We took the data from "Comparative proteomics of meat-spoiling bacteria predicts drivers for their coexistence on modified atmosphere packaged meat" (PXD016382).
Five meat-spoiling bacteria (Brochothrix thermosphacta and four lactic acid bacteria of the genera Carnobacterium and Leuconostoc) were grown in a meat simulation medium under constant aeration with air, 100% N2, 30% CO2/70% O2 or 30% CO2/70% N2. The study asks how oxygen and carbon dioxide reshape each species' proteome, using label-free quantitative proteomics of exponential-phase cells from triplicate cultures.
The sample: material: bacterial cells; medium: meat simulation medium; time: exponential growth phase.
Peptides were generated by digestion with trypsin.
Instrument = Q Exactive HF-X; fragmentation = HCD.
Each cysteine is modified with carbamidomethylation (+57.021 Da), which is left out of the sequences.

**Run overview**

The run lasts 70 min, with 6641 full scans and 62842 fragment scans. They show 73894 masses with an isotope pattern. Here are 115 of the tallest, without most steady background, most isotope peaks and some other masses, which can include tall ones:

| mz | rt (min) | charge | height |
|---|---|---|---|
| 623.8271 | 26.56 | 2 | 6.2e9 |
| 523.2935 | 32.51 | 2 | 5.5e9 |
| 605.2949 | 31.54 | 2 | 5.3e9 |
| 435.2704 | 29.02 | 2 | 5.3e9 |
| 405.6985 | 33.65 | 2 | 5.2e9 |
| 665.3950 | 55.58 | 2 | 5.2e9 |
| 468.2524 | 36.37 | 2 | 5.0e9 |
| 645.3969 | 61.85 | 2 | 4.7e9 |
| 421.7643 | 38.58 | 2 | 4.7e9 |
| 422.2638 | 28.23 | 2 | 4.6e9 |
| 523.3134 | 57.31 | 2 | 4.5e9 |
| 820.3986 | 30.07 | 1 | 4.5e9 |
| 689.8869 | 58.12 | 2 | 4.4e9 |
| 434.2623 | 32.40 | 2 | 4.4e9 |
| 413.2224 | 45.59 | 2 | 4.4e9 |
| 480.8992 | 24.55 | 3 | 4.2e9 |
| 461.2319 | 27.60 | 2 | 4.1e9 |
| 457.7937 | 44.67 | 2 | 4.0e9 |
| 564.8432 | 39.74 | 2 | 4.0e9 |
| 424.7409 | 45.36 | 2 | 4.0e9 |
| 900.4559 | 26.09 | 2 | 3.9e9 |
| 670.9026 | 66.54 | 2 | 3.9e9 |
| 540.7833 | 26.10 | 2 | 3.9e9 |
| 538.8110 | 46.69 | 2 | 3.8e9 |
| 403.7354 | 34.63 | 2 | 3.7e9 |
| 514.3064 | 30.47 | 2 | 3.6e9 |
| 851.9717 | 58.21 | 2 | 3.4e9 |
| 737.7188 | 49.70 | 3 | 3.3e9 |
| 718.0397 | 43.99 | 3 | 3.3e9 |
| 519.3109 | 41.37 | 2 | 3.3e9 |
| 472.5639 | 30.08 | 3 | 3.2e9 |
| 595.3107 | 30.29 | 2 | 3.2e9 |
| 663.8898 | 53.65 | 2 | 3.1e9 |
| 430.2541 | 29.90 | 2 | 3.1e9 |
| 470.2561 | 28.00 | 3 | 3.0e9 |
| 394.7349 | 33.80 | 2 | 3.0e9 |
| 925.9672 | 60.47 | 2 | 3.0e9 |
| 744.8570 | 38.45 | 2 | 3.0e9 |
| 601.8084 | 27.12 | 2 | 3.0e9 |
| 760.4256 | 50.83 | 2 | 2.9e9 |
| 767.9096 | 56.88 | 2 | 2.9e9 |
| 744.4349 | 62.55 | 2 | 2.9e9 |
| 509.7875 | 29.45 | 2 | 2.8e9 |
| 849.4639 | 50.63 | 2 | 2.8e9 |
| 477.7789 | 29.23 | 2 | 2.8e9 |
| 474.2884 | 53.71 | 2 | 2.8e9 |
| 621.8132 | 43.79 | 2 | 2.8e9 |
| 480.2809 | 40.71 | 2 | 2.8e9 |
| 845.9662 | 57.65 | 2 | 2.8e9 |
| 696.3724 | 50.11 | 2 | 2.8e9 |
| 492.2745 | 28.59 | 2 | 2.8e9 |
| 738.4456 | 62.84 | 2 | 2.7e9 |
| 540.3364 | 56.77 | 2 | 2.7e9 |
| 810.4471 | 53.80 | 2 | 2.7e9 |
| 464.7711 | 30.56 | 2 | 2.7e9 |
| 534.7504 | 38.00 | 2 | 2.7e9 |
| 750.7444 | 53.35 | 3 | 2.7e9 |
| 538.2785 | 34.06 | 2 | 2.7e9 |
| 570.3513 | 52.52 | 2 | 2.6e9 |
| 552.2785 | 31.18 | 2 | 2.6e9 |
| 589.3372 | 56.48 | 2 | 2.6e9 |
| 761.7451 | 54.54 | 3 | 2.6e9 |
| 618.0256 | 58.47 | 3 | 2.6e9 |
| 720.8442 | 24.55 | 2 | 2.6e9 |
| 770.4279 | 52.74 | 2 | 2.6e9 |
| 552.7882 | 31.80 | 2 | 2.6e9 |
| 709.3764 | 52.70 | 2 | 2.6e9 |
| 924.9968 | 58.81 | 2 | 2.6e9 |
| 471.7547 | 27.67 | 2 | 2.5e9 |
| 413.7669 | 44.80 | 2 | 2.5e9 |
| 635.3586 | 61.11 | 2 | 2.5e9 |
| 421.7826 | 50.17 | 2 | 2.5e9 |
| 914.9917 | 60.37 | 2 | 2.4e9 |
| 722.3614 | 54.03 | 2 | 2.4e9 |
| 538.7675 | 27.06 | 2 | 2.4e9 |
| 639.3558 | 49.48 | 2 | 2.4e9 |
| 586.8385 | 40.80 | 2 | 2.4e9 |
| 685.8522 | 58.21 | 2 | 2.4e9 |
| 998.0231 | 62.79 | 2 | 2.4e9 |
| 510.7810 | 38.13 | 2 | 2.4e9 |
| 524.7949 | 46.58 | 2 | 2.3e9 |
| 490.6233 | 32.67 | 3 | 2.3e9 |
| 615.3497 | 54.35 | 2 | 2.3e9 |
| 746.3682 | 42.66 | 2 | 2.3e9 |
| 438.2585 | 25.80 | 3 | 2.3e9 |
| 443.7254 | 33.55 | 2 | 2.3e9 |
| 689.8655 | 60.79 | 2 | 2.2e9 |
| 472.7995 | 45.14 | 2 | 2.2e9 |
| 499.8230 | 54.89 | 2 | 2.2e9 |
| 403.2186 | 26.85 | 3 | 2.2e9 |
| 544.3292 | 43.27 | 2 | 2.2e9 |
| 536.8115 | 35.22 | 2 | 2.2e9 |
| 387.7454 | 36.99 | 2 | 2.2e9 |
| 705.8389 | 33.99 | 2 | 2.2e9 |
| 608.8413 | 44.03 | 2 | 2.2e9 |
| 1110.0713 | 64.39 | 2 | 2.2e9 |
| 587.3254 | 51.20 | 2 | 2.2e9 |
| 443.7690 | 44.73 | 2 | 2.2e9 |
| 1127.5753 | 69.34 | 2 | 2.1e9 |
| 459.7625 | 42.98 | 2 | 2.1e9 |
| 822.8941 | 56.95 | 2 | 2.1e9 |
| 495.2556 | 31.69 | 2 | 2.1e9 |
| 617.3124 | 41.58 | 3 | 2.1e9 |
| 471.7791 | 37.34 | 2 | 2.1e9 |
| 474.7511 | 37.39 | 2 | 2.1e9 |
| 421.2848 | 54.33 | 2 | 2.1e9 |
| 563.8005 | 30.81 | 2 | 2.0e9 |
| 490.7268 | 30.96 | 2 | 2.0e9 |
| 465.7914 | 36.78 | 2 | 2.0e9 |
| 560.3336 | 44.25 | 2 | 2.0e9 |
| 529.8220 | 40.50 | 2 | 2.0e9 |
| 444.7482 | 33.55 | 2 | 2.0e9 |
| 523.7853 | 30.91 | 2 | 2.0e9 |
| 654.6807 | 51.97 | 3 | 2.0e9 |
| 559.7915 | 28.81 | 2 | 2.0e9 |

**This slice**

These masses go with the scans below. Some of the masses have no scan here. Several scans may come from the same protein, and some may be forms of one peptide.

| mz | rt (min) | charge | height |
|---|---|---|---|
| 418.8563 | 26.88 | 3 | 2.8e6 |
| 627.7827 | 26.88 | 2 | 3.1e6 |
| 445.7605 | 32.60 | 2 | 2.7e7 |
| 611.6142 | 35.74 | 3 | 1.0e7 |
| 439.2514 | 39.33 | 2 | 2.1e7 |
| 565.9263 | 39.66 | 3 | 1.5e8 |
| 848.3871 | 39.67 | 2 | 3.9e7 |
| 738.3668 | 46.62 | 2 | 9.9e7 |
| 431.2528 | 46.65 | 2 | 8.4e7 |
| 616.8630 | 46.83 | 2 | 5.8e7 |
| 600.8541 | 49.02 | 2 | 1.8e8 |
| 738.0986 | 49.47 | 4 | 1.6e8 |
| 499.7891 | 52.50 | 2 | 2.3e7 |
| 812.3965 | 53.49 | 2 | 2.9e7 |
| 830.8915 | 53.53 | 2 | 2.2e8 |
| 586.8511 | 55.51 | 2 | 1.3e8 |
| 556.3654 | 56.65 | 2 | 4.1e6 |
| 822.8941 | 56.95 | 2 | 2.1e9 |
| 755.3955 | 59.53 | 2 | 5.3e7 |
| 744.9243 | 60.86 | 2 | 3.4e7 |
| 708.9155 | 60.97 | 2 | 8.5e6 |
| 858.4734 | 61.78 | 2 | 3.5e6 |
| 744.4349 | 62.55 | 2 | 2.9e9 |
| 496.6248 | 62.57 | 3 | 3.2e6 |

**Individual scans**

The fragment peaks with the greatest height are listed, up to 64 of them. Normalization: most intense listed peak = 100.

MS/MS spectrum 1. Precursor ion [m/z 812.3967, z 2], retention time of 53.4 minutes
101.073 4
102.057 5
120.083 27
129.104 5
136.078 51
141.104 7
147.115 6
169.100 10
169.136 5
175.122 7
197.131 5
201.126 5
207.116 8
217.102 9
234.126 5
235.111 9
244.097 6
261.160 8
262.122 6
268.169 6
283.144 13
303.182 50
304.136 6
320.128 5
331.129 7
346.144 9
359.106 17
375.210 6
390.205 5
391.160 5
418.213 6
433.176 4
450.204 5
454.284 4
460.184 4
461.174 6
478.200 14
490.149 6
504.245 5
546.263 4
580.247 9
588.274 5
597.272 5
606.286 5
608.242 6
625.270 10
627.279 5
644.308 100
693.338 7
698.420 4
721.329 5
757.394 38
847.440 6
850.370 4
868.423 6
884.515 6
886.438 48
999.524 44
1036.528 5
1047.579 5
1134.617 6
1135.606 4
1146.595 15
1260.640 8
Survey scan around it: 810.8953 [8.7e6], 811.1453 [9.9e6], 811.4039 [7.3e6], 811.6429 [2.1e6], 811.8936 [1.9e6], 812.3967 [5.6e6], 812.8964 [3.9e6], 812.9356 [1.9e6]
Best candidate: FSENFLEIPEDQR
Certainty: 0.99
From: Transcriptional regulator (RAK27_03610, A0AAW9JW60)
Peaks accounted for: 175.122 is y1, 303.182 is y2, 418.213 is y3, 644.308 is y5, 757.394 is y6, 886.438 is y7, 999.524 is y8, 1146.595 is y9, 1260.640 is y10, 235.111 is b2, 478.200 is b4, 625.270 is b5, 627.279 is y5-NH3, 868.423 is y7-H2O, 217.102 is b2-H2O, 346.144 is b3-H2O, 460.184 is b4-H2O, 461.174 is b4-NH3, 608.242 is b5-NH3, 721.329 is b6-NH3, 850.370 is b7-NH3, 207.116 is a2, 450.204 is a4, 597.272 is a5, 234.126 is NF-CO internal, 244.097 is EN internal, 262.122 is NF internal, 331.129 is SEN internal, 375.210 is NFL internal, 390.205 is FLE internal, 101.073 is Imm-Q, 102.057 is Imm-E, 120.083 is Imm-F

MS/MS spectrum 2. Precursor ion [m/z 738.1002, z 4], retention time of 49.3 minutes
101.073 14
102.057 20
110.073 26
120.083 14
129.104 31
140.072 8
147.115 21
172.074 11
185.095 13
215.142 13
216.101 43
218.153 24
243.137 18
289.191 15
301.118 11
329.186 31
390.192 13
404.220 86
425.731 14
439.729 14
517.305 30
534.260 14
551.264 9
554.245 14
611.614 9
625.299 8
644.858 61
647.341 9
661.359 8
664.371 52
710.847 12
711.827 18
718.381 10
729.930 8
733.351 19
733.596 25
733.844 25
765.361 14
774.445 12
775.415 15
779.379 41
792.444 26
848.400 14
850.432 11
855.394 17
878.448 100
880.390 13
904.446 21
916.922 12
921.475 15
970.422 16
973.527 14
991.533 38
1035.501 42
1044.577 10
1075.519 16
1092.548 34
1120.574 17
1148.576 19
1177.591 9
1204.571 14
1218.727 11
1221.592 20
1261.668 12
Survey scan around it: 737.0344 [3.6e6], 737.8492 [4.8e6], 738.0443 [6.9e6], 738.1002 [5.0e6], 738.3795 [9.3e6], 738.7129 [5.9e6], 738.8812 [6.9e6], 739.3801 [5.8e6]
Best candidate: QTGNEN(deam)MIILHCLPAFHDTETEYGR selected as M+2
Certainty: 0.40
Runners-up: QTGN(deam)ENMIILHCLPAFHDTETEYGR selected as M+2 (confidence 0.35); Q(deam)TGNENMIILHCLPAFHDTETEYGR selected as M+2 (confidence 0.10)
From: Ornithine carbamoyltransferase (argF, A0AAW9K323)
Peaks accounted for, assuming the first: 625.299 is y5, 855.394 is y7, 970.422 is y8, 554.245 is y9^2, 711.827 is y12^2, 916.922 is y15^2, 611.614 is y15^3, 101.073 is a1, 102.057 is Imm-E, 110.073 is Imm-H, 120.083 is Imm-F

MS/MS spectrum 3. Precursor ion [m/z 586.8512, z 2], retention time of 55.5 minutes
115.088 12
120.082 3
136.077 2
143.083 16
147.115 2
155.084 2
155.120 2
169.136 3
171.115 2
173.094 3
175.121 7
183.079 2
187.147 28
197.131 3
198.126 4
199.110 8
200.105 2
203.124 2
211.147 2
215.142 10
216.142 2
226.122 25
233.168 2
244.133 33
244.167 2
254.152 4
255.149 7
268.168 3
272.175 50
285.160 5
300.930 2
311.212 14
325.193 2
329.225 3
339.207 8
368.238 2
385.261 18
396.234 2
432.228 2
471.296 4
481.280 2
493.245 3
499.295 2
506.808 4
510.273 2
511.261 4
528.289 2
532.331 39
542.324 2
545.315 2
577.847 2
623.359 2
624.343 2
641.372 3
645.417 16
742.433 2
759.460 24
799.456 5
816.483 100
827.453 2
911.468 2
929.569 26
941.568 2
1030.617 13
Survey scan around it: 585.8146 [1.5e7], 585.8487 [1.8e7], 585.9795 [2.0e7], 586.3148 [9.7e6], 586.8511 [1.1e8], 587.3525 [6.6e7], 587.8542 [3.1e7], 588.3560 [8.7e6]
Best candidate: AATLGNLFIPR
Certainty: 0.99
From: Ornithine carbamoyltransferase (argF, A0AAW9K323)
Peaks accounted for: 175.121 is y1, 272.175 is y2, 385.261 is y3, 532.331 is y4, 645.417 is y5, 759.460 is y6, 816.483 is y7, 929.569 is y8, 1030.617 is y9, 143.083 is b2, 244.133 is b3, 528.289 is b6, 641.372 is b7, 255.149 is y2-NH3, 368.238 is y3-NH3, 742.433 is y6-NH3, 799.456 is y7-NH3, 506.808 is y9-H2O^2, 542.324 is y10-H2O^2, 226.122 is b3-H2O, 339.207 is b4-H2O, 396.234 is b5-H2O, 510.273 is b6-H2O, 511.261 is b6-NH3, 623.359 is b7-H2O, 624.343 is b7-NH3, 115.088 is a2, 577.847 is precursor-H2O^2, 155.084 is AT-H2O internal, 171.115 is LG internal, 173.094 is AT internal, 187.147 is TL-CO internal, 197.131 is TL-H2O internal, 211.147 is IP internal, 215.142 is TL internal, 285.160 is LGN internal, 432.228 is GNLF internal, 120.082 is Imm-F

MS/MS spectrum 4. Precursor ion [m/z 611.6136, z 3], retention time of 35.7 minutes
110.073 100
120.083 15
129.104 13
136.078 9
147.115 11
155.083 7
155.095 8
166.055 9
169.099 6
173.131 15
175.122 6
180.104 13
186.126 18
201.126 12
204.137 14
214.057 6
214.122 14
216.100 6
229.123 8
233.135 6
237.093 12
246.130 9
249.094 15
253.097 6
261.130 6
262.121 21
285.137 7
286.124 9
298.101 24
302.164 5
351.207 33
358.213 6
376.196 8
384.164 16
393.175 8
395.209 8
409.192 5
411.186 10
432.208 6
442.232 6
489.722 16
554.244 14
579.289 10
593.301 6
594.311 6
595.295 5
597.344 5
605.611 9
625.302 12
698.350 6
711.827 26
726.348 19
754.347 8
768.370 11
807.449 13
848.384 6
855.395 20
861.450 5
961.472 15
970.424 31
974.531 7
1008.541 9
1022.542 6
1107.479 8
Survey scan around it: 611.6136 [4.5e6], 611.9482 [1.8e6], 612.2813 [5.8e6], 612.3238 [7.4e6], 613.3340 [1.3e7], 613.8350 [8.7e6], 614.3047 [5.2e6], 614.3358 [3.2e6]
Best candidate: HCLPAFHDTETEYGR
Certainty: 0.99
From: Ornithine carbamoyltransferase (argF, A0AAW9K323)
Peaks accounted for: 175.122 is y1, 395.209 is y3, 625.302 is y5, 754.347 is y6, 855.395 is y7, 970.424 is y8, 1107.479 is y9, 554.244 is y9^2, 711.827 is y12^2, 768.370 is y13^2, 848.384 is y14^2, 298.101 is b2, 411.186 is b3, 726.348 is b6, 432.208 is b7^2, 489.722 is b8^2, 393.175 is b3-H2O, 698.350 is a6, 605.611 is precursor-H2O^3, 169.099 is PA internal, 253.097 is HD internal, 285.137 is FH internal, 110.073 is Imm-H, 120.083 is Imm-F, 136.078 is Imm-Y

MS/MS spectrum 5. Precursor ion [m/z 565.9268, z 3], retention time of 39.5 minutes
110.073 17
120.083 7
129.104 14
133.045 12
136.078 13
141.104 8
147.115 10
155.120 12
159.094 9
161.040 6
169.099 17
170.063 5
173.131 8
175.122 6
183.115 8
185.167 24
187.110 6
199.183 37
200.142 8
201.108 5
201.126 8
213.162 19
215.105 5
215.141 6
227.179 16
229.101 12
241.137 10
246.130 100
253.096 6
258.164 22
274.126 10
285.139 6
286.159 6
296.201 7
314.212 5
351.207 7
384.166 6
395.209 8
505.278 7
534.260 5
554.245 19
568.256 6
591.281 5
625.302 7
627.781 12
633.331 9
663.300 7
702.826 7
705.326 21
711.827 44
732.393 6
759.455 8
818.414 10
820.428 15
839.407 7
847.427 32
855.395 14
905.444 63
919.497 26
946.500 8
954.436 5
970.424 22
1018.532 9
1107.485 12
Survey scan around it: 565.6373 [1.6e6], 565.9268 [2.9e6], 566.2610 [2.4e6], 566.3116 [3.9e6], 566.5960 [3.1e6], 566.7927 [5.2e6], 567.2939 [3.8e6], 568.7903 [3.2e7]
Against scan 4, the neutral mass is about 137.06 Da lighter. Shared peaks include that scan's y1, y3, y5, y7, y8, y9, y9^2 and y12^2. Shifted by that mass: scan 4's b3 to 274.126 (b2 here).
Best candidate: CLPAFHDTETEYGR
Certainty: 0.99
From: Ornithine carbamoyltransferase (argF, A0AAW9K323)
Peaks accounted for: 175.122 is y1, 395.209 is y3, 625.302 is y5, 855.395 is y7, 970.424 is y8, 1107.485 is y9, 554.245 is y9^2, 627.781 is y10^2, 663.300 is y11^2, 711.827 is y12^2, 274.126 is b2, 702.826 is y12-H2O^2, 133.045 is a1, 246.130 is a2, 568.256 is PAFHD internal, 110.073 is Imm-H, 120.083 is Imm-F, 136.078 is Imm-Y

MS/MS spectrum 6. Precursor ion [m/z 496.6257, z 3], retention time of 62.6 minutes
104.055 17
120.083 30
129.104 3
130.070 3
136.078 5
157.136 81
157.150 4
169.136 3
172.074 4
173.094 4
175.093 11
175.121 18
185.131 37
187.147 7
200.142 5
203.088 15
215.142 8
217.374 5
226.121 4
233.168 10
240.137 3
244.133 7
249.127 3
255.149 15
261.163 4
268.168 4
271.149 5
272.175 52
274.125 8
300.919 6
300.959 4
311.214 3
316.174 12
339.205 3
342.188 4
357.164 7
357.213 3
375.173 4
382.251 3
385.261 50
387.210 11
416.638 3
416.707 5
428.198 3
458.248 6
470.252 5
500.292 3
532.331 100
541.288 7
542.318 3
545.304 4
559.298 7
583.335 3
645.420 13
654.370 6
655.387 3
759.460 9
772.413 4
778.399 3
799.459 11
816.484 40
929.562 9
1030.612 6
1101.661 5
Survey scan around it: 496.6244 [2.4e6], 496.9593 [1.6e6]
Against scan 3, the neutral mass is about 315.17 Da heavier. Shared peaks include that scan's y2, y3, y4, y5, y6, y7, y8 and y9. Shifted by that mass: that scan's b2 to 458.248 (b5 here), b3 to 559.298 (b6 here).
Best candidate: AIMAATLGNLFIPR
Certainty: 0.99
From: Ornithine carbamoyltransferase (argF, A0AAW9K323)
Peaks accounted for: 175.121 is y1, 272.175 is y2, 385.261 is y3, 532.331 is y4, 645.420 is y5, 759.460 is y6, 816.484 is y7, 929.562 is y8, 1030.612 is y9, 1101.661 is y10, 185.131 is b2, 316.174 is b3, 387.210 is b4, 458.248 is b5, 559.298 is b6, 255.149 is y2-NH3, 799.459 is y7-NH3, 541.288 is b6-H2O, 654.370 is b7-H2O, 157.136 is a2, 172.074 is GN internal, 173.094 is AT internal, 175.093 is MA-CO internal, 187.147 is TL-CO internal, 203.088 is MA internal, 215.142 is TL internal, 226.121 is AAT-H2O internal, 233.168 is LF-CO internal, 244.133 is AAT internal, 261.163 is LF internal, 274.125 is MAA internal, 375.173 is MAAT internal, 104.055 is Imm-M, 120.083 is Imm-F

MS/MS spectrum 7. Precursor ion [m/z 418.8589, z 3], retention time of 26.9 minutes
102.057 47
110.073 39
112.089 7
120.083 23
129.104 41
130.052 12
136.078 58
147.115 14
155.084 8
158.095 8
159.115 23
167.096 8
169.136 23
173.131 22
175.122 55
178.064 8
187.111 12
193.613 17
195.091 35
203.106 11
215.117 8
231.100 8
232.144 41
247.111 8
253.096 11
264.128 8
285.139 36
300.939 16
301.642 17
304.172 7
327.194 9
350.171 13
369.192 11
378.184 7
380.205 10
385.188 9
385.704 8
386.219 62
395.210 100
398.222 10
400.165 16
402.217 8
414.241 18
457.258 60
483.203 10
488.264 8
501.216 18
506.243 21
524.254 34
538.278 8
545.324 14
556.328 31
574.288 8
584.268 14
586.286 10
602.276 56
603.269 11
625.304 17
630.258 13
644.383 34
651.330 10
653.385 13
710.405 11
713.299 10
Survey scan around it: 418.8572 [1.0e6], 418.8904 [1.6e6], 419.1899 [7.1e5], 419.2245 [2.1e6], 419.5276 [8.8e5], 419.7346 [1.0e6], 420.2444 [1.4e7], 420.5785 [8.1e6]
Relative to scan 5, the neutral mass is about 441.20 Da lighter. Recurring here: that scan's y1, y3 and y5.
Best candidate: FHDTETEYGR
Certainty: 0.99
From: Ornithine carbamoyltransferase (argF, A0AAW9K323)
Peaks accounted for: 175.122 is y1, 232.144 is y2, 395.210 is y3, 524.254 is y4, 625.304 is y5, 285.139 is b2, 400.165 is b3, 501.216 is b4, 630.258 is b5, 158.095 is y1-NH3, 215.117 is y2-NH3, 378.184 is y3-NH3, 506.243 is y4-H2O, 483.203 is b4-H2O, 713.299 is b6-H2O, 102.057 is Imm-E, 110.073 is Imm-H, 112.089 is Imm-R-NH3, 120.083 is Imm-F, 136.078 is Imm-Y

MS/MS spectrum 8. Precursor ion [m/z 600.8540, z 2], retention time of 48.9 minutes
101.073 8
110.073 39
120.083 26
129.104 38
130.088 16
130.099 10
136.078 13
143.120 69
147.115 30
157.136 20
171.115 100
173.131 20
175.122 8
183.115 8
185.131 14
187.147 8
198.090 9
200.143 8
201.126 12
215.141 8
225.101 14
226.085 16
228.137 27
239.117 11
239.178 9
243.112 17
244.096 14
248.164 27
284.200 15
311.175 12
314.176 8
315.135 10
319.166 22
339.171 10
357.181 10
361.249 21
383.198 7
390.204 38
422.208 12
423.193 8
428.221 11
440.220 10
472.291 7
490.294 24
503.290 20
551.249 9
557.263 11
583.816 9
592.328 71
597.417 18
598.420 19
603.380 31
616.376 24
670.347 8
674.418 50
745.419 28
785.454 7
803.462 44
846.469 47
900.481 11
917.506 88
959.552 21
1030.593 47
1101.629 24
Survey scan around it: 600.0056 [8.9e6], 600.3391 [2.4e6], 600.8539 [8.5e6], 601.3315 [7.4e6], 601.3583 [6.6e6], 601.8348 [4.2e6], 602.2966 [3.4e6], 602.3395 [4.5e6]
Best candidate: VALNEALEITK
Certainty: 0.99
From: Transcription antitermination protein NusB (nusB, A0AAW9K3P9)
Peaks accounted for: 147.115 is y1, 248.164 is y2, 361.249 is y3, 490.294 is y4, 603.380 is y5, 674.418 is y6, 803.462 is y7, 917.506 is y8, 1030.593 is y9, 1101.629 is y10, 171.115 is b2, 284.200 is b3, 129.104 is y1-H2O, 130.088 is y1-NH3, 785.454 is y7-H2O, 900.481 is y8-NH3, 143.120 is a2, 157.136 is AL-CO internal, 185.131 is AL internal, 187.147 is IT-CO internal, 200.143 is LN-CO internal, 215.141 is IT internal, 226.085 is NE-H2O internal, 228.137 is LN internal, 244.096 is NE internal, 314.176 is EAL internal, 315.135 is NEA internal, 339.171 is LNE-H2O internal, 357.181 is LNE internal, 428.221 is ALNE internal
Likely co-fragmented peptide: QNLTELIAGDK, 2+, precursor 601.33. Ions: 243.112 is b2, 319.166 is y3, 390.204 is y4, 503.290 is y5, 616.376 is y6, 745.419 is y7, 846.469 is y8, 959.552 is y9

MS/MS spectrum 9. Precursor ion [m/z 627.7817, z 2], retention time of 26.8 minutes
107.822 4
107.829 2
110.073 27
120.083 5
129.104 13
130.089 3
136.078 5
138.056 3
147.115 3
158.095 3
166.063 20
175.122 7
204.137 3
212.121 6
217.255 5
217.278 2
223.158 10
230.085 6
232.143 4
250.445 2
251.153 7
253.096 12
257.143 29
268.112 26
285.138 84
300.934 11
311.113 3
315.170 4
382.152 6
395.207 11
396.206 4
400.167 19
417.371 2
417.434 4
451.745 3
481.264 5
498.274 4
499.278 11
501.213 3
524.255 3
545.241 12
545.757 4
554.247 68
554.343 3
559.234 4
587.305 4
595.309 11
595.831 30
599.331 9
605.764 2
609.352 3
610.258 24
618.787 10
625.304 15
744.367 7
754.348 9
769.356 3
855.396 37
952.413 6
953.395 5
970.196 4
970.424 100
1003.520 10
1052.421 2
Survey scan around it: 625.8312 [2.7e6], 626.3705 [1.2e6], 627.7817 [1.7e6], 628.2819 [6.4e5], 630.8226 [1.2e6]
Same neutral mass as scan 7, at another charge and at about the same time. The peaks in common include scan 7's b2, b3, b4, y1, y2, y3, y4 and y5.
Best candidate: FHDTETEYGR
Certainty: 0.99
From: Ornithine carbamoyltransferase (argF, A0AAW9K323)
Peaks accounted for: 175.122 is y1, 232.143 is y2, 395.207 is y3, 524.255 is y4, 625.304 is y5, 754.348 is y6, 855.396 is y7, 970.424 is y8, 554.247 is y9^2, 285.138 is b2, 400.167 is b3, 501.213 is b4, 158.095 is y1-NH3, 952.413 is y8-H2O, 953.395 is y8-NH3, 545.241 is y9-H2O^2, 382.152 is b3-H2O, 257.143 is a2, 253.096 is HD internal, 110.073 is Imm-H, 120.083 is Imm-F, 136.078 is Imm-Y

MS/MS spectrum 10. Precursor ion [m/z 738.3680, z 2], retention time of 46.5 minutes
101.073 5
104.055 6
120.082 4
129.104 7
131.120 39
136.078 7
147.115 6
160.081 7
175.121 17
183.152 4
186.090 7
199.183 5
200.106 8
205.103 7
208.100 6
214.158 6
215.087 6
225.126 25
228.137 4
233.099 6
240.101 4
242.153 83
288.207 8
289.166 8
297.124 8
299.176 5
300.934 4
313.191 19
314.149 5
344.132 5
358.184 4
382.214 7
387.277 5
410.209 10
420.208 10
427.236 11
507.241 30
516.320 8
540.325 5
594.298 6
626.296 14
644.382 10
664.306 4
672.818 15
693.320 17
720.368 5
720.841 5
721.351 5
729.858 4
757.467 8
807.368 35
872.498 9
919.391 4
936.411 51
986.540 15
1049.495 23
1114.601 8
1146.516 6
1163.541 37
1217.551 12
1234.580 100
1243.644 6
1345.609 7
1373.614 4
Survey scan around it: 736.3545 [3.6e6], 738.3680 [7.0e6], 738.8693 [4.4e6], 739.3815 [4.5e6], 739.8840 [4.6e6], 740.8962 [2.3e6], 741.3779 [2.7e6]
Best candidate: IQANLENWSMNR
Certainty: 0.99
From: Transcription antitermination protein NusB (nusB, A0AAW9K3P9)
Peaks accounted for: 175.121 is y1, 289.166 is y2, 420.208 is y3, 507.241 is y4, 693.320 is y5, 807.368 is y6, 936.411 is y7, 1049.495 is y8, 1163.541 is y9, 1234.580 is y10, 242.153 is b2, 313.191 is b3, 427.236 is b4, 540.325 is b5, 919.391 is y7-NH3, 1146.516 is y9-NH3, 1217.551 is y10-NH3, 1345.609 is y11-NH3, 672.818 is y11-H2O^2, 225.126 is b2-NH3, 410.209 is b4-NH3, 214.158 is a2, 729.858 is precursor-NH3^2, 186.090 is AN internal, 200.106 is QA internal, 228.137 is NL internal, 299.176 is ANL internal, 314.149 is QAN internal, 101.073 is Imm-Q, 104.055 is Imm-M

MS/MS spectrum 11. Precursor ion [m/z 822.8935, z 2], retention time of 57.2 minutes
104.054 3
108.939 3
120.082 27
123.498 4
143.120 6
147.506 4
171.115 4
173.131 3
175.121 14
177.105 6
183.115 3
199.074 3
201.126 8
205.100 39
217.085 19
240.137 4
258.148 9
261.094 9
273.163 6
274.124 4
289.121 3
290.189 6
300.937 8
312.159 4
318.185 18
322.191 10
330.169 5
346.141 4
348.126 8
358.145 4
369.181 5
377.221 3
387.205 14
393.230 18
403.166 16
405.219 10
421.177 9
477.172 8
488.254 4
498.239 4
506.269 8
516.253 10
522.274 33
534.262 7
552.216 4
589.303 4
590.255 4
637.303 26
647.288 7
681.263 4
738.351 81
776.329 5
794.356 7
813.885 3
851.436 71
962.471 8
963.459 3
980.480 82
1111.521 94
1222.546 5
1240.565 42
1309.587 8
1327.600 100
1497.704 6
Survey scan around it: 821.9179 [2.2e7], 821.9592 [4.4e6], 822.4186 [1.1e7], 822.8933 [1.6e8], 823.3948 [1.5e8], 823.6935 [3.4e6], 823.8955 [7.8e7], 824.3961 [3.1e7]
Best candidate: FGISEMEITDEAFR
Certainty: 0.99
From: Ornithine carbamoyltransferase (argF, A0AAW9K323)
Peaks accounted for: 175.121 is y1, 322.191 is y2, 393.230 is y3, 522.274 is y4, 637.303 is y5, 738.351 is y6, 851.436 is y7, 980.480 is y8, 1111.521 is y9, 1240.565 is y10, 1327.600 is y11, 1497.704 is y13, 205.100 is b2, 318.185 is b3, 405.219 is b4, 534.262 is b5, 794.356 is b7, 962.471 is y8-H2O, 963.459 is y8-NH3, 1222.546 is y10-H2O, 1309.587 is y11-H2O, 387.205 is b4-H2O, 516.253 is b5-H2O, 647.288 is b6-H2O, 177.105 is a2, 290.189 is a3, 377.221 is a4, 506.269 is a5, 813.885 is precursor-H2O^2, 143.120 is GI-CO internal, 171.115 is GI internal, 173.131 is IS-CO internal, 183.115 is IS-H2O internal, 199.074 is SE-H2O internal, 201.126 is IS internal, 217.085 is SE internal, 240.137 is GIS-H2O internal, 258.148 is GIS internal, 261.094 is EM internal, 312.159 is ISE-H2O internal, 330.169 is ISE internal, 348.126 is SEM internal, 477.172 is SEME internal, 104.054 is Imm-M, 120.082 is Imm-F

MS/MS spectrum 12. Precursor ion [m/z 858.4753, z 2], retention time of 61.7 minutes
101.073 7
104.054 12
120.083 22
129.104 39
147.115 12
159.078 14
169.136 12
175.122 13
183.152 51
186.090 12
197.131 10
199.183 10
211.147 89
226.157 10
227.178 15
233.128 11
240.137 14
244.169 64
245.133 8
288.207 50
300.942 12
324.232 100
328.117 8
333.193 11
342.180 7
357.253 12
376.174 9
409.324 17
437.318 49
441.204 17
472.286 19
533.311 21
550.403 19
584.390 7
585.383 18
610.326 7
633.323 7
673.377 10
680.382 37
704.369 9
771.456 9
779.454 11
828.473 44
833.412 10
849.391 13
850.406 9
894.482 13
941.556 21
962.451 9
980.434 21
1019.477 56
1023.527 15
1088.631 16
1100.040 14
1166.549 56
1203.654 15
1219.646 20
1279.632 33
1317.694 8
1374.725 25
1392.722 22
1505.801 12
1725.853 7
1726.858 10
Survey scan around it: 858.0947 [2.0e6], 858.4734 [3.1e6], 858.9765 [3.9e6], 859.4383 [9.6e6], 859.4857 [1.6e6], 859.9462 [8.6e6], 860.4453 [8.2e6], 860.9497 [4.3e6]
Best candidate: PIIILFGEEATEDIR
Certainty: 0.99
From: PTS glucitol/sorbitol transporter subunit IIA (RAK27_01410, A0AAW9K1V9)
Peaks accounted for: 175.122 is y1, 288.207 is y2, 633.323 is y5, 704.369 is y6, 833.412 is y7, 962.451 is y8, 1019.477 is y9, 1166.549 is y10, 1279.632 is y11, 1392.722 is y12, 1505.801 is y13, 211.147 is b2, 324.232 is b3, 437.318 is b4, 550.403 is b5, 183.152 is a2, 409.324 is a4, 199.183 is II-CO internal, 227.178 is II internal, 120.083 is Imm-F

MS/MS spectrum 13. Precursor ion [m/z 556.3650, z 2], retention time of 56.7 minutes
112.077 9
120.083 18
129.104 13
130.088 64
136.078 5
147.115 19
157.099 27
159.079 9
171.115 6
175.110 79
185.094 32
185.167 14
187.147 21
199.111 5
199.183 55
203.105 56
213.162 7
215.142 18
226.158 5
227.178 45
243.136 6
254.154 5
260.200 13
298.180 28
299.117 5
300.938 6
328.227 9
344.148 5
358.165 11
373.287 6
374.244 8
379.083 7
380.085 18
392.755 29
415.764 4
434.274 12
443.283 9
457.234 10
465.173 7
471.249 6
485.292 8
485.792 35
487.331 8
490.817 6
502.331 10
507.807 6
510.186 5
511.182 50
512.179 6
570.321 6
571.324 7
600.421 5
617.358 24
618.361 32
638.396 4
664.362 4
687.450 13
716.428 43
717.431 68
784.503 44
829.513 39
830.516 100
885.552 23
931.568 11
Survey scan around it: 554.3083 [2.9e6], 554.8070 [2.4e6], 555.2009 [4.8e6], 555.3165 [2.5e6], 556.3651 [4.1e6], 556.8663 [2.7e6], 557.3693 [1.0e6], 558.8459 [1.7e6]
Best candidate: LLTPSLLNLK
Certainty: 0.99
From: Uncharacterized protein (RAK27_07455, A0AAW9JT95)
Peaks accounted for: 147.115 is y1, 260.200 is y2, 374.244 is y3, 487.331 is y4, 600.421 is y5, 687.450 is y6, 784.503 is y7, 392.755 is y7^2, 885.552 is y8, 443.283 is y8^2, 227.178 is b2, 328.227 is b3, 129.104 is y1-H2O, 130.088 is y1-NH3, 434.274 is y8-H2O^2, 490.817 is y9-H2O^2, 199.183 is a2, 298.180 is PSL internal, 638.396 is PSLLNL internal

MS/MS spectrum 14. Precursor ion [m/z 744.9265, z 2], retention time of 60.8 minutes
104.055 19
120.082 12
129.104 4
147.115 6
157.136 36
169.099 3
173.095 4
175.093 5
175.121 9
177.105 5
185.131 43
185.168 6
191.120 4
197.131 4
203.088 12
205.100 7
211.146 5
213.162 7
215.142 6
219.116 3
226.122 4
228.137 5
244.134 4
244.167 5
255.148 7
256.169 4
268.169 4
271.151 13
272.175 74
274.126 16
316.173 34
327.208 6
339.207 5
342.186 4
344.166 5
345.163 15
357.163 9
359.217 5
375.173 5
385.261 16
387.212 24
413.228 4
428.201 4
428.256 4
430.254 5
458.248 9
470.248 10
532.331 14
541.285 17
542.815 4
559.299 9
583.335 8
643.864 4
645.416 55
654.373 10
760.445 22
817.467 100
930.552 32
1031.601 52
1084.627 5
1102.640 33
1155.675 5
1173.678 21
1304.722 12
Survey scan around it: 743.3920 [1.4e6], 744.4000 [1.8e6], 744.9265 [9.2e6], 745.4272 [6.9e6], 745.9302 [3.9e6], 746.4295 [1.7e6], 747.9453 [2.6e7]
Compared with scan 6, the neutral mass is about 0.98 Da heavier. The peaks in common include that scan's b4, b5, b6, y1, y2, y3, y4 and y5. Moved by the same mass: that scan's y6 to 760.445, y7 to 817.467, y8 to 930.552, y9 to 1031.601, y10 to 1102.640.
Best candidate: AIMAATLGN(deam)LFIPR
Certainty: 0.99
From: Ornithine carbamoyltransferase (argF, A0AAW9K323)
Peaks accounted for: 175.121 is y1, 272.175 is y2, 385.261 is y3, 532.331 is y4, 645.416 is y5, 760.445 is y6, 817.467 is y7, 930.552 is y8, 1031.601 is y9, 1102.640 is y10, 1173.678 is y11, 1304.722 is y12, 185.131 is b2, 316.173 is b3, 387.212 is b4, 458.248 is b5, 559.299 is b6, 255.148 is y2-NH3, 1084.627 is y10-H2O, 542.815 is y10-H2O^2, 1155.675 is y11-H2O, 643.864 is y12-H2O^2, 541.285 is b6-H2O, 654.373 is b7-H2O, 157.136 is a2, 359.217 is a4, 430.254 is a5, 173.095 is AT internal, 175.093 is MA-CO internal, 197.131 is TL-H2O internal, 203.088 is MA internal, 211.146 is IP internal, 215.142 is TL internal, 226.122 is AAT-H2O internal, 244.134 is AAT internal, 274.126 is MAA internal, 375.173 is MAAT internal, 104.055 is Imm-M, 120.082 is Imm-F

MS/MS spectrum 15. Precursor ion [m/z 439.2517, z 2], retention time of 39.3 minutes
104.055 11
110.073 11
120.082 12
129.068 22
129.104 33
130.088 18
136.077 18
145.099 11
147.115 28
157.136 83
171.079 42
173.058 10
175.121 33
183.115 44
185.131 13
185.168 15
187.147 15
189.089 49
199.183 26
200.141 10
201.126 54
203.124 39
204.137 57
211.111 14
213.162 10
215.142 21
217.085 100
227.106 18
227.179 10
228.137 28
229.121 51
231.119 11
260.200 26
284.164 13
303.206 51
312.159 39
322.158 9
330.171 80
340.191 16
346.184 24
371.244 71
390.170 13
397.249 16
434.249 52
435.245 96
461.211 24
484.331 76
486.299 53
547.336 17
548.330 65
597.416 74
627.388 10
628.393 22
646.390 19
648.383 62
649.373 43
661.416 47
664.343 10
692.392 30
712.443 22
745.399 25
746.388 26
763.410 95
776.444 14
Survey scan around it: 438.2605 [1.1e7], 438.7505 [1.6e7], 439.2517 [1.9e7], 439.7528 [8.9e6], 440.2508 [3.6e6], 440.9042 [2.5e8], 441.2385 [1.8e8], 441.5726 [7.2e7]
Best candidate: TDLIIM(ox)R
Certainty: 0.98
From: Transcription antitermination protein NusB (nusB, A0AAW9K3P9)
Peaks accounted for: 175.121 is y1, 322.158 is y2, 435.245 is y3, 548.330 is y4, 661.416 is y5, 776.444 is y6, 217.085 is b2, 330.171 is b3, 371.244 is y3-CH4SO, 484.331 is y4-CH4SO, 597.416 is y5-CH4SO, 712.443 is y6-CH4SO, 312.159 is b3-H2O, 189.089 is a2, 104.055 is Imm-M
Likely co-fragmented peptide: IDTIMVGK, 2+, precursor 438.75. Ions: 147.115 is y1, 204.137 is y2, 229.121 is b2, 303.206 is y3, 434.249 is y4, 547.336 is y5, 648.383 is y6, 763.410 is y7

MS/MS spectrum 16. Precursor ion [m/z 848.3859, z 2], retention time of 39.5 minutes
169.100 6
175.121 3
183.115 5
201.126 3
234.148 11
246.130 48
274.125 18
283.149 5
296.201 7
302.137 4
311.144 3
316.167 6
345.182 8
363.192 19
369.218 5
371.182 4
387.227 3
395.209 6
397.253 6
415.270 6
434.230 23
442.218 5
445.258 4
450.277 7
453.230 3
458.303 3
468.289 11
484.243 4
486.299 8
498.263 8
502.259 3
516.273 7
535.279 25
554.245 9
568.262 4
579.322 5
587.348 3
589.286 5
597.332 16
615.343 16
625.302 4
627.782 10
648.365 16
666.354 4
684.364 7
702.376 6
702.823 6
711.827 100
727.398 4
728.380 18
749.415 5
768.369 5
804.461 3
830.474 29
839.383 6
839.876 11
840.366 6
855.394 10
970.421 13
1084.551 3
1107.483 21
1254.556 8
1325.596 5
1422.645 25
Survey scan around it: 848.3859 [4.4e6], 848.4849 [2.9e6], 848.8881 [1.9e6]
Same neutral mass as scan 5, in a different charge state and at about the same time. Recurring here: scan 5's y3, y5, y7, y8, y9, y9^2, y10^2 and y12^2.
Best candidate: CLPAFHDTETEYGR
Certainty: 0.99
From: Ornithine carbamoyltransferase (argF, A0AAW9K323)
Peaks accounted for: 175.121 is y1, 395.209 is y3, 625.302 is y5, 855.394 is y7, 970.421 is y8, 1107.483 is y9, 554.245 is y9^2, 1254.556 is y10, 627.782 is y10^2, 1325.596 is y11, 1422.645 is y12, 711.827 is y12^2, 768.369 is y13^2, 274.125 is b2, 371.182 is b3, 442.218 is b4, 589.286 is b5, 702.823 is y12-H2O^2, 246.130 is a2, 839.383 is precursor-H2O^2, 839.876 is precursor-NH3^2, 169.100 is PA internal, 316.167 is PAF internal, 453.230 is PAFH internal, 568.262 is PAFHD internal

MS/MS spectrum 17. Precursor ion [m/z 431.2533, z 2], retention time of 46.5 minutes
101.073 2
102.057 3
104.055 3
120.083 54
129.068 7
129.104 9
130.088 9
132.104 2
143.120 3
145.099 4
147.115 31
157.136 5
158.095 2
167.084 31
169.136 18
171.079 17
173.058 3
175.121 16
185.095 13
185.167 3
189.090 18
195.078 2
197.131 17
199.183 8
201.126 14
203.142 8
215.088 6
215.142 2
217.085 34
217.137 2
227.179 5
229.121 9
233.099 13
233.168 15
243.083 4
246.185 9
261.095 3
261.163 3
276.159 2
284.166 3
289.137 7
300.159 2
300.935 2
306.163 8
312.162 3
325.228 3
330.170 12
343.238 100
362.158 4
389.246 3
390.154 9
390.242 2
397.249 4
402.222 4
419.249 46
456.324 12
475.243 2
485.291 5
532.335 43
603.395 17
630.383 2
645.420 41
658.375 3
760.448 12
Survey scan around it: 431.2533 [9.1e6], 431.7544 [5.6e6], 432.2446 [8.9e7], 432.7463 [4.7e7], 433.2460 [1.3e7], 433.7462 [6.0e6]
Compared with scan 15, the neutral mass is about 16.00 Da lighter. Shared peaks include scan 15's b2, b3 and y1. Moved by the same mass: that scan's y2 to 306.163, y3 to 419.249, y4 to 532.335, y5 to 645.420, y6 to 760.448.
Best candidate: TDLIIMR
Certainty: 0.99
From: Transcription antitermination protein NusB (nusB, A0AAW9K3P9)
Peaks accounted for: 175.121 is y1, 306.163 is y2, 419.249 is y3, 532.335 is y4, 645.420 is y5, 760.448 is y6, 217.085 is b2, 330.170 is b3, 158.095 is y1-NH3, 289.137 is y2-NH3, 402.222 is y3-NH3, 312.162 is b3-H2O, 189.090 is a2, 104.055 is Imm-M

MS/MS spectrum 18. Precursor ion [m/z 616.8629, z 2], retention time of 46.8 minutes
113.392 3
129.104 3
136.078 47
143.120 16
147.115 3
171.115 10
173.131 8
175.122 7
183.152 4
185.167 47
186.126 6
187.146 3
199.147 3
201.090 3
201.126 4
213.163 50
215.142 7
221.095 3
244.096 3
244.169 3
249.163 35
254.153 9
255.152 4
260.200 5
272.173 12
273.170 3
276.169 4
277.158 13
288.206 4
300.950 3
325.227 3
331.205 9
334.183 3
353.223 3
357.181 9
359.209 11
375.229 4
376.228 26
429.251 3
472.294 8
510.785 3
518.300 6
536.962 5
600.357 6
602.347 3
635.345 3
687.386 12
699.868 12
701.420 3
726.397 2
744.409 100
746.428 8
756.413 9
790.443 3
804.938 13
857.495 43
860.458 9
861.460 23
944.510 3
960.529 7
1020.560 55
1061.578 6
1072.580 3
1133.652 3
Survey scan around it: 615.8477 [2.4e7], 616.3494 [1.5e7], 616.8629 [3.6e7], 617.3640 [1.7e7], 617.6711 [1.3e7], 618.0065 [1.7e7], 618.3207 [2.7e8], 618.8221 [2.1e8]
Best candidate: VLYIGSQLSPR
Certainty: 0.99
From: Transcriptional regulator (RAK27_03610, A0AAW9JW60)
Peaks accounted for: 175.122 is y1, 272.173 is y2, 359.209 is y3, 472.294 is y4, 600.357 is y5, 687.386 is y6, 744.409 is y7, 857.495 is y8, 429.251 is y8^2, 1020.560 is y9, 510.785 is y9^2, 1133.652 is y10, 213.163 is b2, 376.228 is b3, 255.152 is y2-NH3, 726.397 is y7-H2O, 185.167 is a2, 143.120 is IG-CO internal, 171.115 is IG internal, 173.131 is LS-CO internal, 201.126 is LS internal, 249.163 is LY-CO internal, 277.158 is LY internal, 334.183 is YIG internal, 136.078 is Imm-Y

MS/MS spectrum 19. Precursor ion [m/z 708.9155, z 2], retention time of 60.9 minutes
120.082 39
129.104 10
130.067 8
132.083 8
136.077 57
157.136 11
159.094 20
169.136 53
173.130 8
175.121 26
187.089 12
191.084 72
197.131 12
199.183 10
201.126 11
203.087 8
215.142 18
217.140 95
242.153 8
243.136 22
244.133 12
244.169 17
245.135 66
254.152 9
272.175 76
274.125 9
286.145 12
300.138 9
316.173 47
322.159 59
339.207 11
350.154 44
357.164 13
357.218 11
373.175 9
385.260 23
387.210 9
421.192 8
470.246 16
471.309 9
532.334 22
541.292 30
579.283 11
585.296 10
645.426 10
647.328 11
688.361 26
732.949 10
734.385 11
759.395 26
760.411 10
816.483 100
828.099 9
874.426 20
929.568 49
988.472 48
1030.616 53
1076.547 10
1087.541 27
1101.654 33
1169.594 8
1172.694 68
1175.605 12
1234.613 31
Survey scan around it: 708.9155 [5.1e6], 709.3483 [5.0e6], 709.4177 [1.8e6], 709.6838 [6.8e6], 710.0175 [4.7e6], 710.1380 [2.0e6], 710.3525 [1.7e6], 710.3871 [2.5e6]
Against scan 6, the neutral mass is about 71.04 Da lighter. Shared peaks include scan 6's y1, y2, y3, y4, y7, y8, y9 and y10. Shifted by that mass: scan 6's b3 to 245.135 (b2 here), b4 to 316.173 (b3 here), b5 to 387.210 (b4 here).
Best candidate: IMAATLGNLFIPR
Certainty: 0.99
From: Ornithine carbamoyltransferase (argF, A0AAW9K323)
Peaks accounted for: 175.121 is y1, 272.175 is y2, 385.260 is y3, 532.334 is y4, 816.483 is y7, 929.568 is y8, 1030.616 is y9, 1101.654 is y10, 1172.694 is y11, 245.135 is b2, 316.173 is b3, 387.210 is b4, 470.246 is b5-H2O, 217.140 is a2, 197.131 is TL-H2O internal, 203.087 is MA internal, 215.142 is TL internal, 244.133 is AAT internal, 274.125 is MAA internal, 357.218 is AATL internal, 120.082 is Imm-F

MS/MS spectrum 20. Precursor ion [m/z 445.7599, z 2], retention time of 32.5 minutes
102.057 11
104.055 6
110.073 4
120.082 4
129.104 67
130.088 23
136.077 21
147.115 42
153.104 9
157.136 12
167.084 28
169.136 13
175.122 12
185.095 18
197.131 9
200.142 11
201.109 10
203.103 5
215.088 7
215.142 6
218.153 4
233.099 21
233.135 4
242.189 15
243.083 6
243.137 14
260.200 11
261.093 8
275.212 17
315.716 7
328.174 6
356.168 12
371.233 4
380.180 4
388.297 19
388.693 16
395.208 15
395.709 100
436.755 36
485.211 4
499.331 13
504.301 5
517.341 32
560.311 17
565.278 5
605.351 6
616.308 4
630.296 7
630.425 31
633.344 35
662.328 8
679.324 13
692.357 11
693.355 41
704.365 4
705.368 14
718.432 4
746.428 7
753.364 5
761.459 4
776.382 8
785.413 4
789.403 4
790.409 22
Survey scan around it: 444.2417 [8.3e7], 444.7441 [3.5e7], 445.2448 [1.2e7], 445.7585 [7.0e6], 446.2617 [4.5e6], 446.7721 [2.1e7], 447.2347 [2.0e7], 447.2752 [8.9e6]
Best candidate: EMIELKK
Certainty: 0.99
From: PTS glucitol/sorbitol transporter subunit IIA (RAK27_01410, A0AAW9K1V9)
Peaks accounted for: 147.115 is y1, 275.212 is y2, 388.297 is y3, 517.341 is y4, 630.425 is y5, 315.716 is y5^2, 761.459 is y6, 261.093 is b2, 616.308 is b5, 129.104 is y1-H2O, 130.088 is y1-NH3, 499.331 is y4-H2O, 243.083 is b2-H2O, 356.168 is b3-H2O, 485.211 is b4-H2O, 102.057 is a1, 233.099 is a2, 436.755 is precursor-H2O^2, 371.233 is ELK internal, 104.055 is Imm-M

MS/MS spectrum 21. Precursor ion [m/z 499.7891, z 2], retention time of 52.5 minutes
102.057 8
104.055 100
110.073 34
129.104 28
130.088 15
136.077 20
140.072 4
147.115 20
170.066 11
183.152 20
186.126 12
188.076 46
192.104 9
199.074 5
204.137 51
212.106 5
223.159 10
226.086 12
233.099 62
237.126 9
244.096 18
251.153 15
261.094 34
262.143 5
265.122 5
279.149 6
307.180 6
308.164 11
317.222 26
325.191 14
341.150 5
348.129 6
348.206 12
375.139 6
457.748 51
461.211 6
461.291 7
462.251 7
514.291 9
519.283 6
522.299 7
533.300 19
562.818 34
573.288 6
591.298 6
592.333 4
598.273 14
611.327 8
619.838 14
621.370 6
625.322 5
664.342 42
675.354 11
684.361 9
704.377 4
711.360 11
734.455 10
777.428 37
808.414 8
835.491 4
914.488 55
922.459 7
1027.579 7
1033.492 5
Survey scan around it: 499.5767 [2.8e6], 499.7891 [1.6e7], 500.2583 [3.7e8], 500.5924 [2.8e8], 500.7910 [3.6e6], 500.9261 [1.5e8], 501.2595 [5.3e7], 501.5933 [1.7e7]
Best candidate: YTIVFLDK
Certainty: 0.90
From: Transcriptional regulator (RAK27_03610, A0AAW9JW60)
Peaks accounted for: 147.115 is y1, 262.143 is y2, 522.299 is y4, 621.370 is y5, 734.455 is y6, 265.122 is b2, 129.104 is y1-H2O, 130.088 is y1-NH3, 237.126 is a2, 136.077 is Imm-Y

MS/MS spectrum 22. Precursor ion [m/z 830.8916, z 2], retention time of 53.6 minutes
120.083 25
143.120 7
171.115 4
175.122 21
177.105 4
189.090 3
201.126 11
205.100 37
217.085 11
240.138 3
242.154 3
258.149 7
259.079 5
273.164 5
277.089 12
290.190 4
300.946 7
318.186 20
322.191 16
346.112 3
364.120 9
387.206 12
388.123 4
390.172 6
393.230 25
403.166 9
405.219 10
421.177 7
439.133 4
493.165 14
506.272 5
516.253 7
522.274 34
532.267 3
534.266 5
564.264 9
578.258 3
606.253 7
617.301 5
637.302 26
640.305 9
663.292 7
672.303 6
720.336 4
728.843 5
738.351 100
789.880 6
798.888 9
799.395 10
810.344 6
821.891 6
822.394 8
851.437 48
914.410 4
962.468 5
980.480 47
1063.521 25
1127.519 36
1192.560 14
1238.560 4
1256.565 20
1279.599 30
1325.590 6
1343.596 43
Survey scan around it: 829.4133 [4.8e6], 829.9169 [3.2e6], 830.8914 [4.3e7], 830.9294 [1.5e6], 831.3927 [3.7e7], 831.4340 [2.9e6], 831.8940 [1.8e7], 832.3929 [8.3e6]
Against scan 11, the neutral mass is about 16.00 Da heavier. Recurring here: scan 11's y1, y2, y3, y4, y5, y6, y7 and y8. Moved by the same mass: scan 11's b7 to 810.344, y9 to 1127.519, y10 to 1256.565, y11 to 1343.596.
Best candidate: FGISEM(ox)EITDEAFR
Certainty: 0.99
From: Ornithine carbamoyltransferase (argF, A0AAW9K323)
Peaks accounted for: 175.122 is y1, 322.191 is y2, 393.230 is y3, 522.274 is y4, 637.302 is y5, 738.351 is y6, 851.437 is y7, 980.480 is y8, 1127.519 is y9, 564.264 is y9^2, 1256.565 is y10, 1343.596 is y11, 672.303 is y11^2, 728.843 is y12^2, 205.100 is b2, 318.186 is b3, 405.219 is b4, 534.266 is b5, 810.344 is b7, 720.336 is y6-H2O, 962.468 is y8-H2O, 1063.521 is y9-CH4SO, 532.267 is y9-CH4SO^2, 1192.560 is y10-CH4SO, 1238.560 is y10-H2O, 1279.599 is y11-CH4SO, 1325.590 is y11-H2O, 640.305 is y11-CH4SO^2, 387.206 is b4-H2O, 516.253 is b5-H2O, 617.301 is b6-CH4SO, 663.292 is b6-H2O, 177.105 is a2, 290.190 is a3, 506.272 is a5, 798.888 is precursor-CH4SO^2, 821.891 is precursor-H2O^2, 143.120 is GI-CO internal, 171.115 is GI internal, 189.090 is SE-CO internal, 201.126 is IS internal, 217.085 is SE internal, 240.138 is GIS-H2O internal, 258.149 is GIS internal, 259.079 is EM(ox)-H2O internal, 277.089 is EM(ox) internal, 346.112 is SEM(ox)-H2O internal, 364.120 is SEM(ox) internal, 390.172 is M(ox)EI internal, 493.165 is SEM(ox)E internal, 120.083 is Imm-F, 799.395 is precursor-CH4SO^2 M+1, 822.394 is precursor-H2O^2 M+1

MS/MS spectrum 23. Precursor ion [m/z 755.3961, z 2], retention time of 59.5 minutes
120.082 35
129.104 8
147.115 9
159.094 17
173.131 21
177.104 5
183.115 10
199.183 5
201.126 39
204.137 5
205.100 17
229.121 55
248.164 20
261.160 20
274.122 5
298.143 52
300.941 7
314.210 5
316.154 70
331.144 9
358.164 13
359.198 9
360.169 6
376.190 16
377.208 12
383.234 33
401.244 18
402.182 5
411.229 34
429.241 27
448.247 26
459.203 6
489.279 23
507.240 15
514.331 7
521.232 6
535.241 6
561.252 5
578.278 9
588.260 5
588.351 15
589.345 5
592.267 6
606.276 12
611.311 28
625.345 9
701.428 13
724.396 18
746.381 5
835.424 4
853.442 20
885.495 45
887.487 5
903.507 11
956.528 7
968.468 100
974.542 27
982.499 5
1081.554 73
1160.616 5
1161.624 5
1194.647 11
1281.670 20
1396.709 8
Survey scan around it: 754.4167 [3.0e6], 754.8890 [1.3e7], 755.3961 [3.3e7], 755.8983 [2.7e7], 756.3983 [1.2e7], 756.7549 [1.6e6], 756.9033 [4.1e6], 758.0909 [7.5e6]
Best candidate: LDSLIDELYAETK
Certainty: 0.99
From: Transcriptional regulator (RAK27_03610, A0AAW9JW60)
Peaks accounted for: 147.115 is y1, 248.164 is y2, 377.208 is y3, 448.247 is y4, 611.311 is y5, 724.396 is y6, 853.442 is y7, 968.468 is y8, 1081.554 is y9, 1194.647 is y10, 1281.670 is y11, 1396.709 is y12, 229.121 is b2, 316.154 is b3, 429.241 is b4, 129.104 is y1-H2O, 359.198 is y3-H2O, 835.424 is y7-H2O, 298.143 is b3-H2O, 411.229 is b4-H2O, 201.126 is a2, 401.244 is a4, 314.210 is SLI internal, 358.164 is IDE internal, 521.232 is DELY internal

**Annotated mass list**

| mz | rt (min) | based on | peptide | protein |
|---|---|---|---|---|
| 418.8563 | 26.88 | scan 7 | FHDTETEYGR | argF |
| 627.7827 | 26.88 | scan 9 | FHDTETEYGR | argF |
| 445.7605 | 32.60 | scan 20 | EMIELKK | PTS glucitol/sorbitol transporter subunit IIA (A0AAW9K1V9) |
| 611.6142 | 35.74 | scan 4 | HCLPAFHDTETEYGR | argF |
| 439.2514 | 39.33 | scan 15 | TDLIIM(ox)R | nusB |
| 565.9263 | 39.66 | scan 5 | CLPAFHDTETEYGR | argF |
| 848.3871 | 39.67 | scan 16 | CLPAFHDTETEYGR | argF |
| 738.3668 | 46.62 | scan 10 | IQANLENWSMNR | nusB |
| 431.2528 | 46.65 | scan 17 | TDLIIMR | nusB |
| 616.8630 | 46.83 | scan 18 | VLYIGSQLSPR | Transcriptional regulator (A0AAW9JW60) |
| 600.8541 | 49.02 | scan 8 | VALNEALEITK | nusB |
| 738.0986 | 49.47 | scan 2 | QTGNEN(deam)MIILHCLPAFHDTETEYGR selected as M+2 (uncertain) | argF |
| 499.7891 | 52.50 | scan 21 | YTIVFLDK | Transcriptional regulator (A0AAW9JW60) |
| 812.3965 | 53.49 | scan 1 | FSENFLEIPEDQR | Transcriptional regulator (A0AAW9JW60) |
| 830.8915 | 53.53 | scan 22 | FGISEM(ox)EITDEAFR | argF |
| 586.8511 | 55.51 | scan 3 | AATLGNLFIPR | argF |
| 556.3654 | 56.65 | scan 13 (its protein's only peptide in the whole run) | LLTPSLLNLK | Uncharacterized protein (A0AAW9JT95) (rests on one peptide) |
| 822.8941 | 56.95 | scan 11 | FGISEMEITDEAFR | argF |
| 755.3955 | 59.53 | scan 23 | LDSLIDELYAETK | Transcriptional regulator (A0AAW9JW60) |
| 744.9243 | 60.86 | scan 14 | AIMAATLGN(deam)LFIPR | argF |
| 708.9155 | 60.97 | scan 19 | IMAATLGNLFIPR | argF |
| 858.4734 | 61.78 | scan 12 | PIIILFGEEATEDIR | PTS glucitol/sorbitol transporter subunit IIA (A0AAW9K1V9) |
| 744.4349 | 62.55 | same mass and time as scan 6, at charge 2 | AIMAATLGNLFIPR | argF |
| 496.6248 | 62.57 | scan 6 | AIMAATLGNLFIPR | argF |

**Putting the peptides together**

- Scans 1, 18, 21 and 23: 4 peptides of Transcriptional regulator (RAK27_03610, A0AAW9JW60). These scans cover residues 39-51, 95-107, 166-173 and 200-210 of its 227 residues.
- Scans 2, 3, 4, 5, 6, 7, 9, 11, 14, 16, 19 and 22: 8 peptides of Ornithine carbamoyltransferase (argF, A0AAW9K323). These scans cover residues 262-286, 292-305 and 324-337 of its 338 residues.
- Scans 8, 10, 15 and 17: 3 peptides of Transcription antitermination protein NusB (nusB, A0AAW9K3P9). These scans cover residues 72-83, 87-93 and 109-119 of its 142 residues.
- Scans 12 and 20: 2 peptides of PTS glucitol/sorbitol transporter subunit IIA (RAK27_01410, A0AAW9K1V9). These scans cover residues 19-33 and 46-52 of its 119 residues.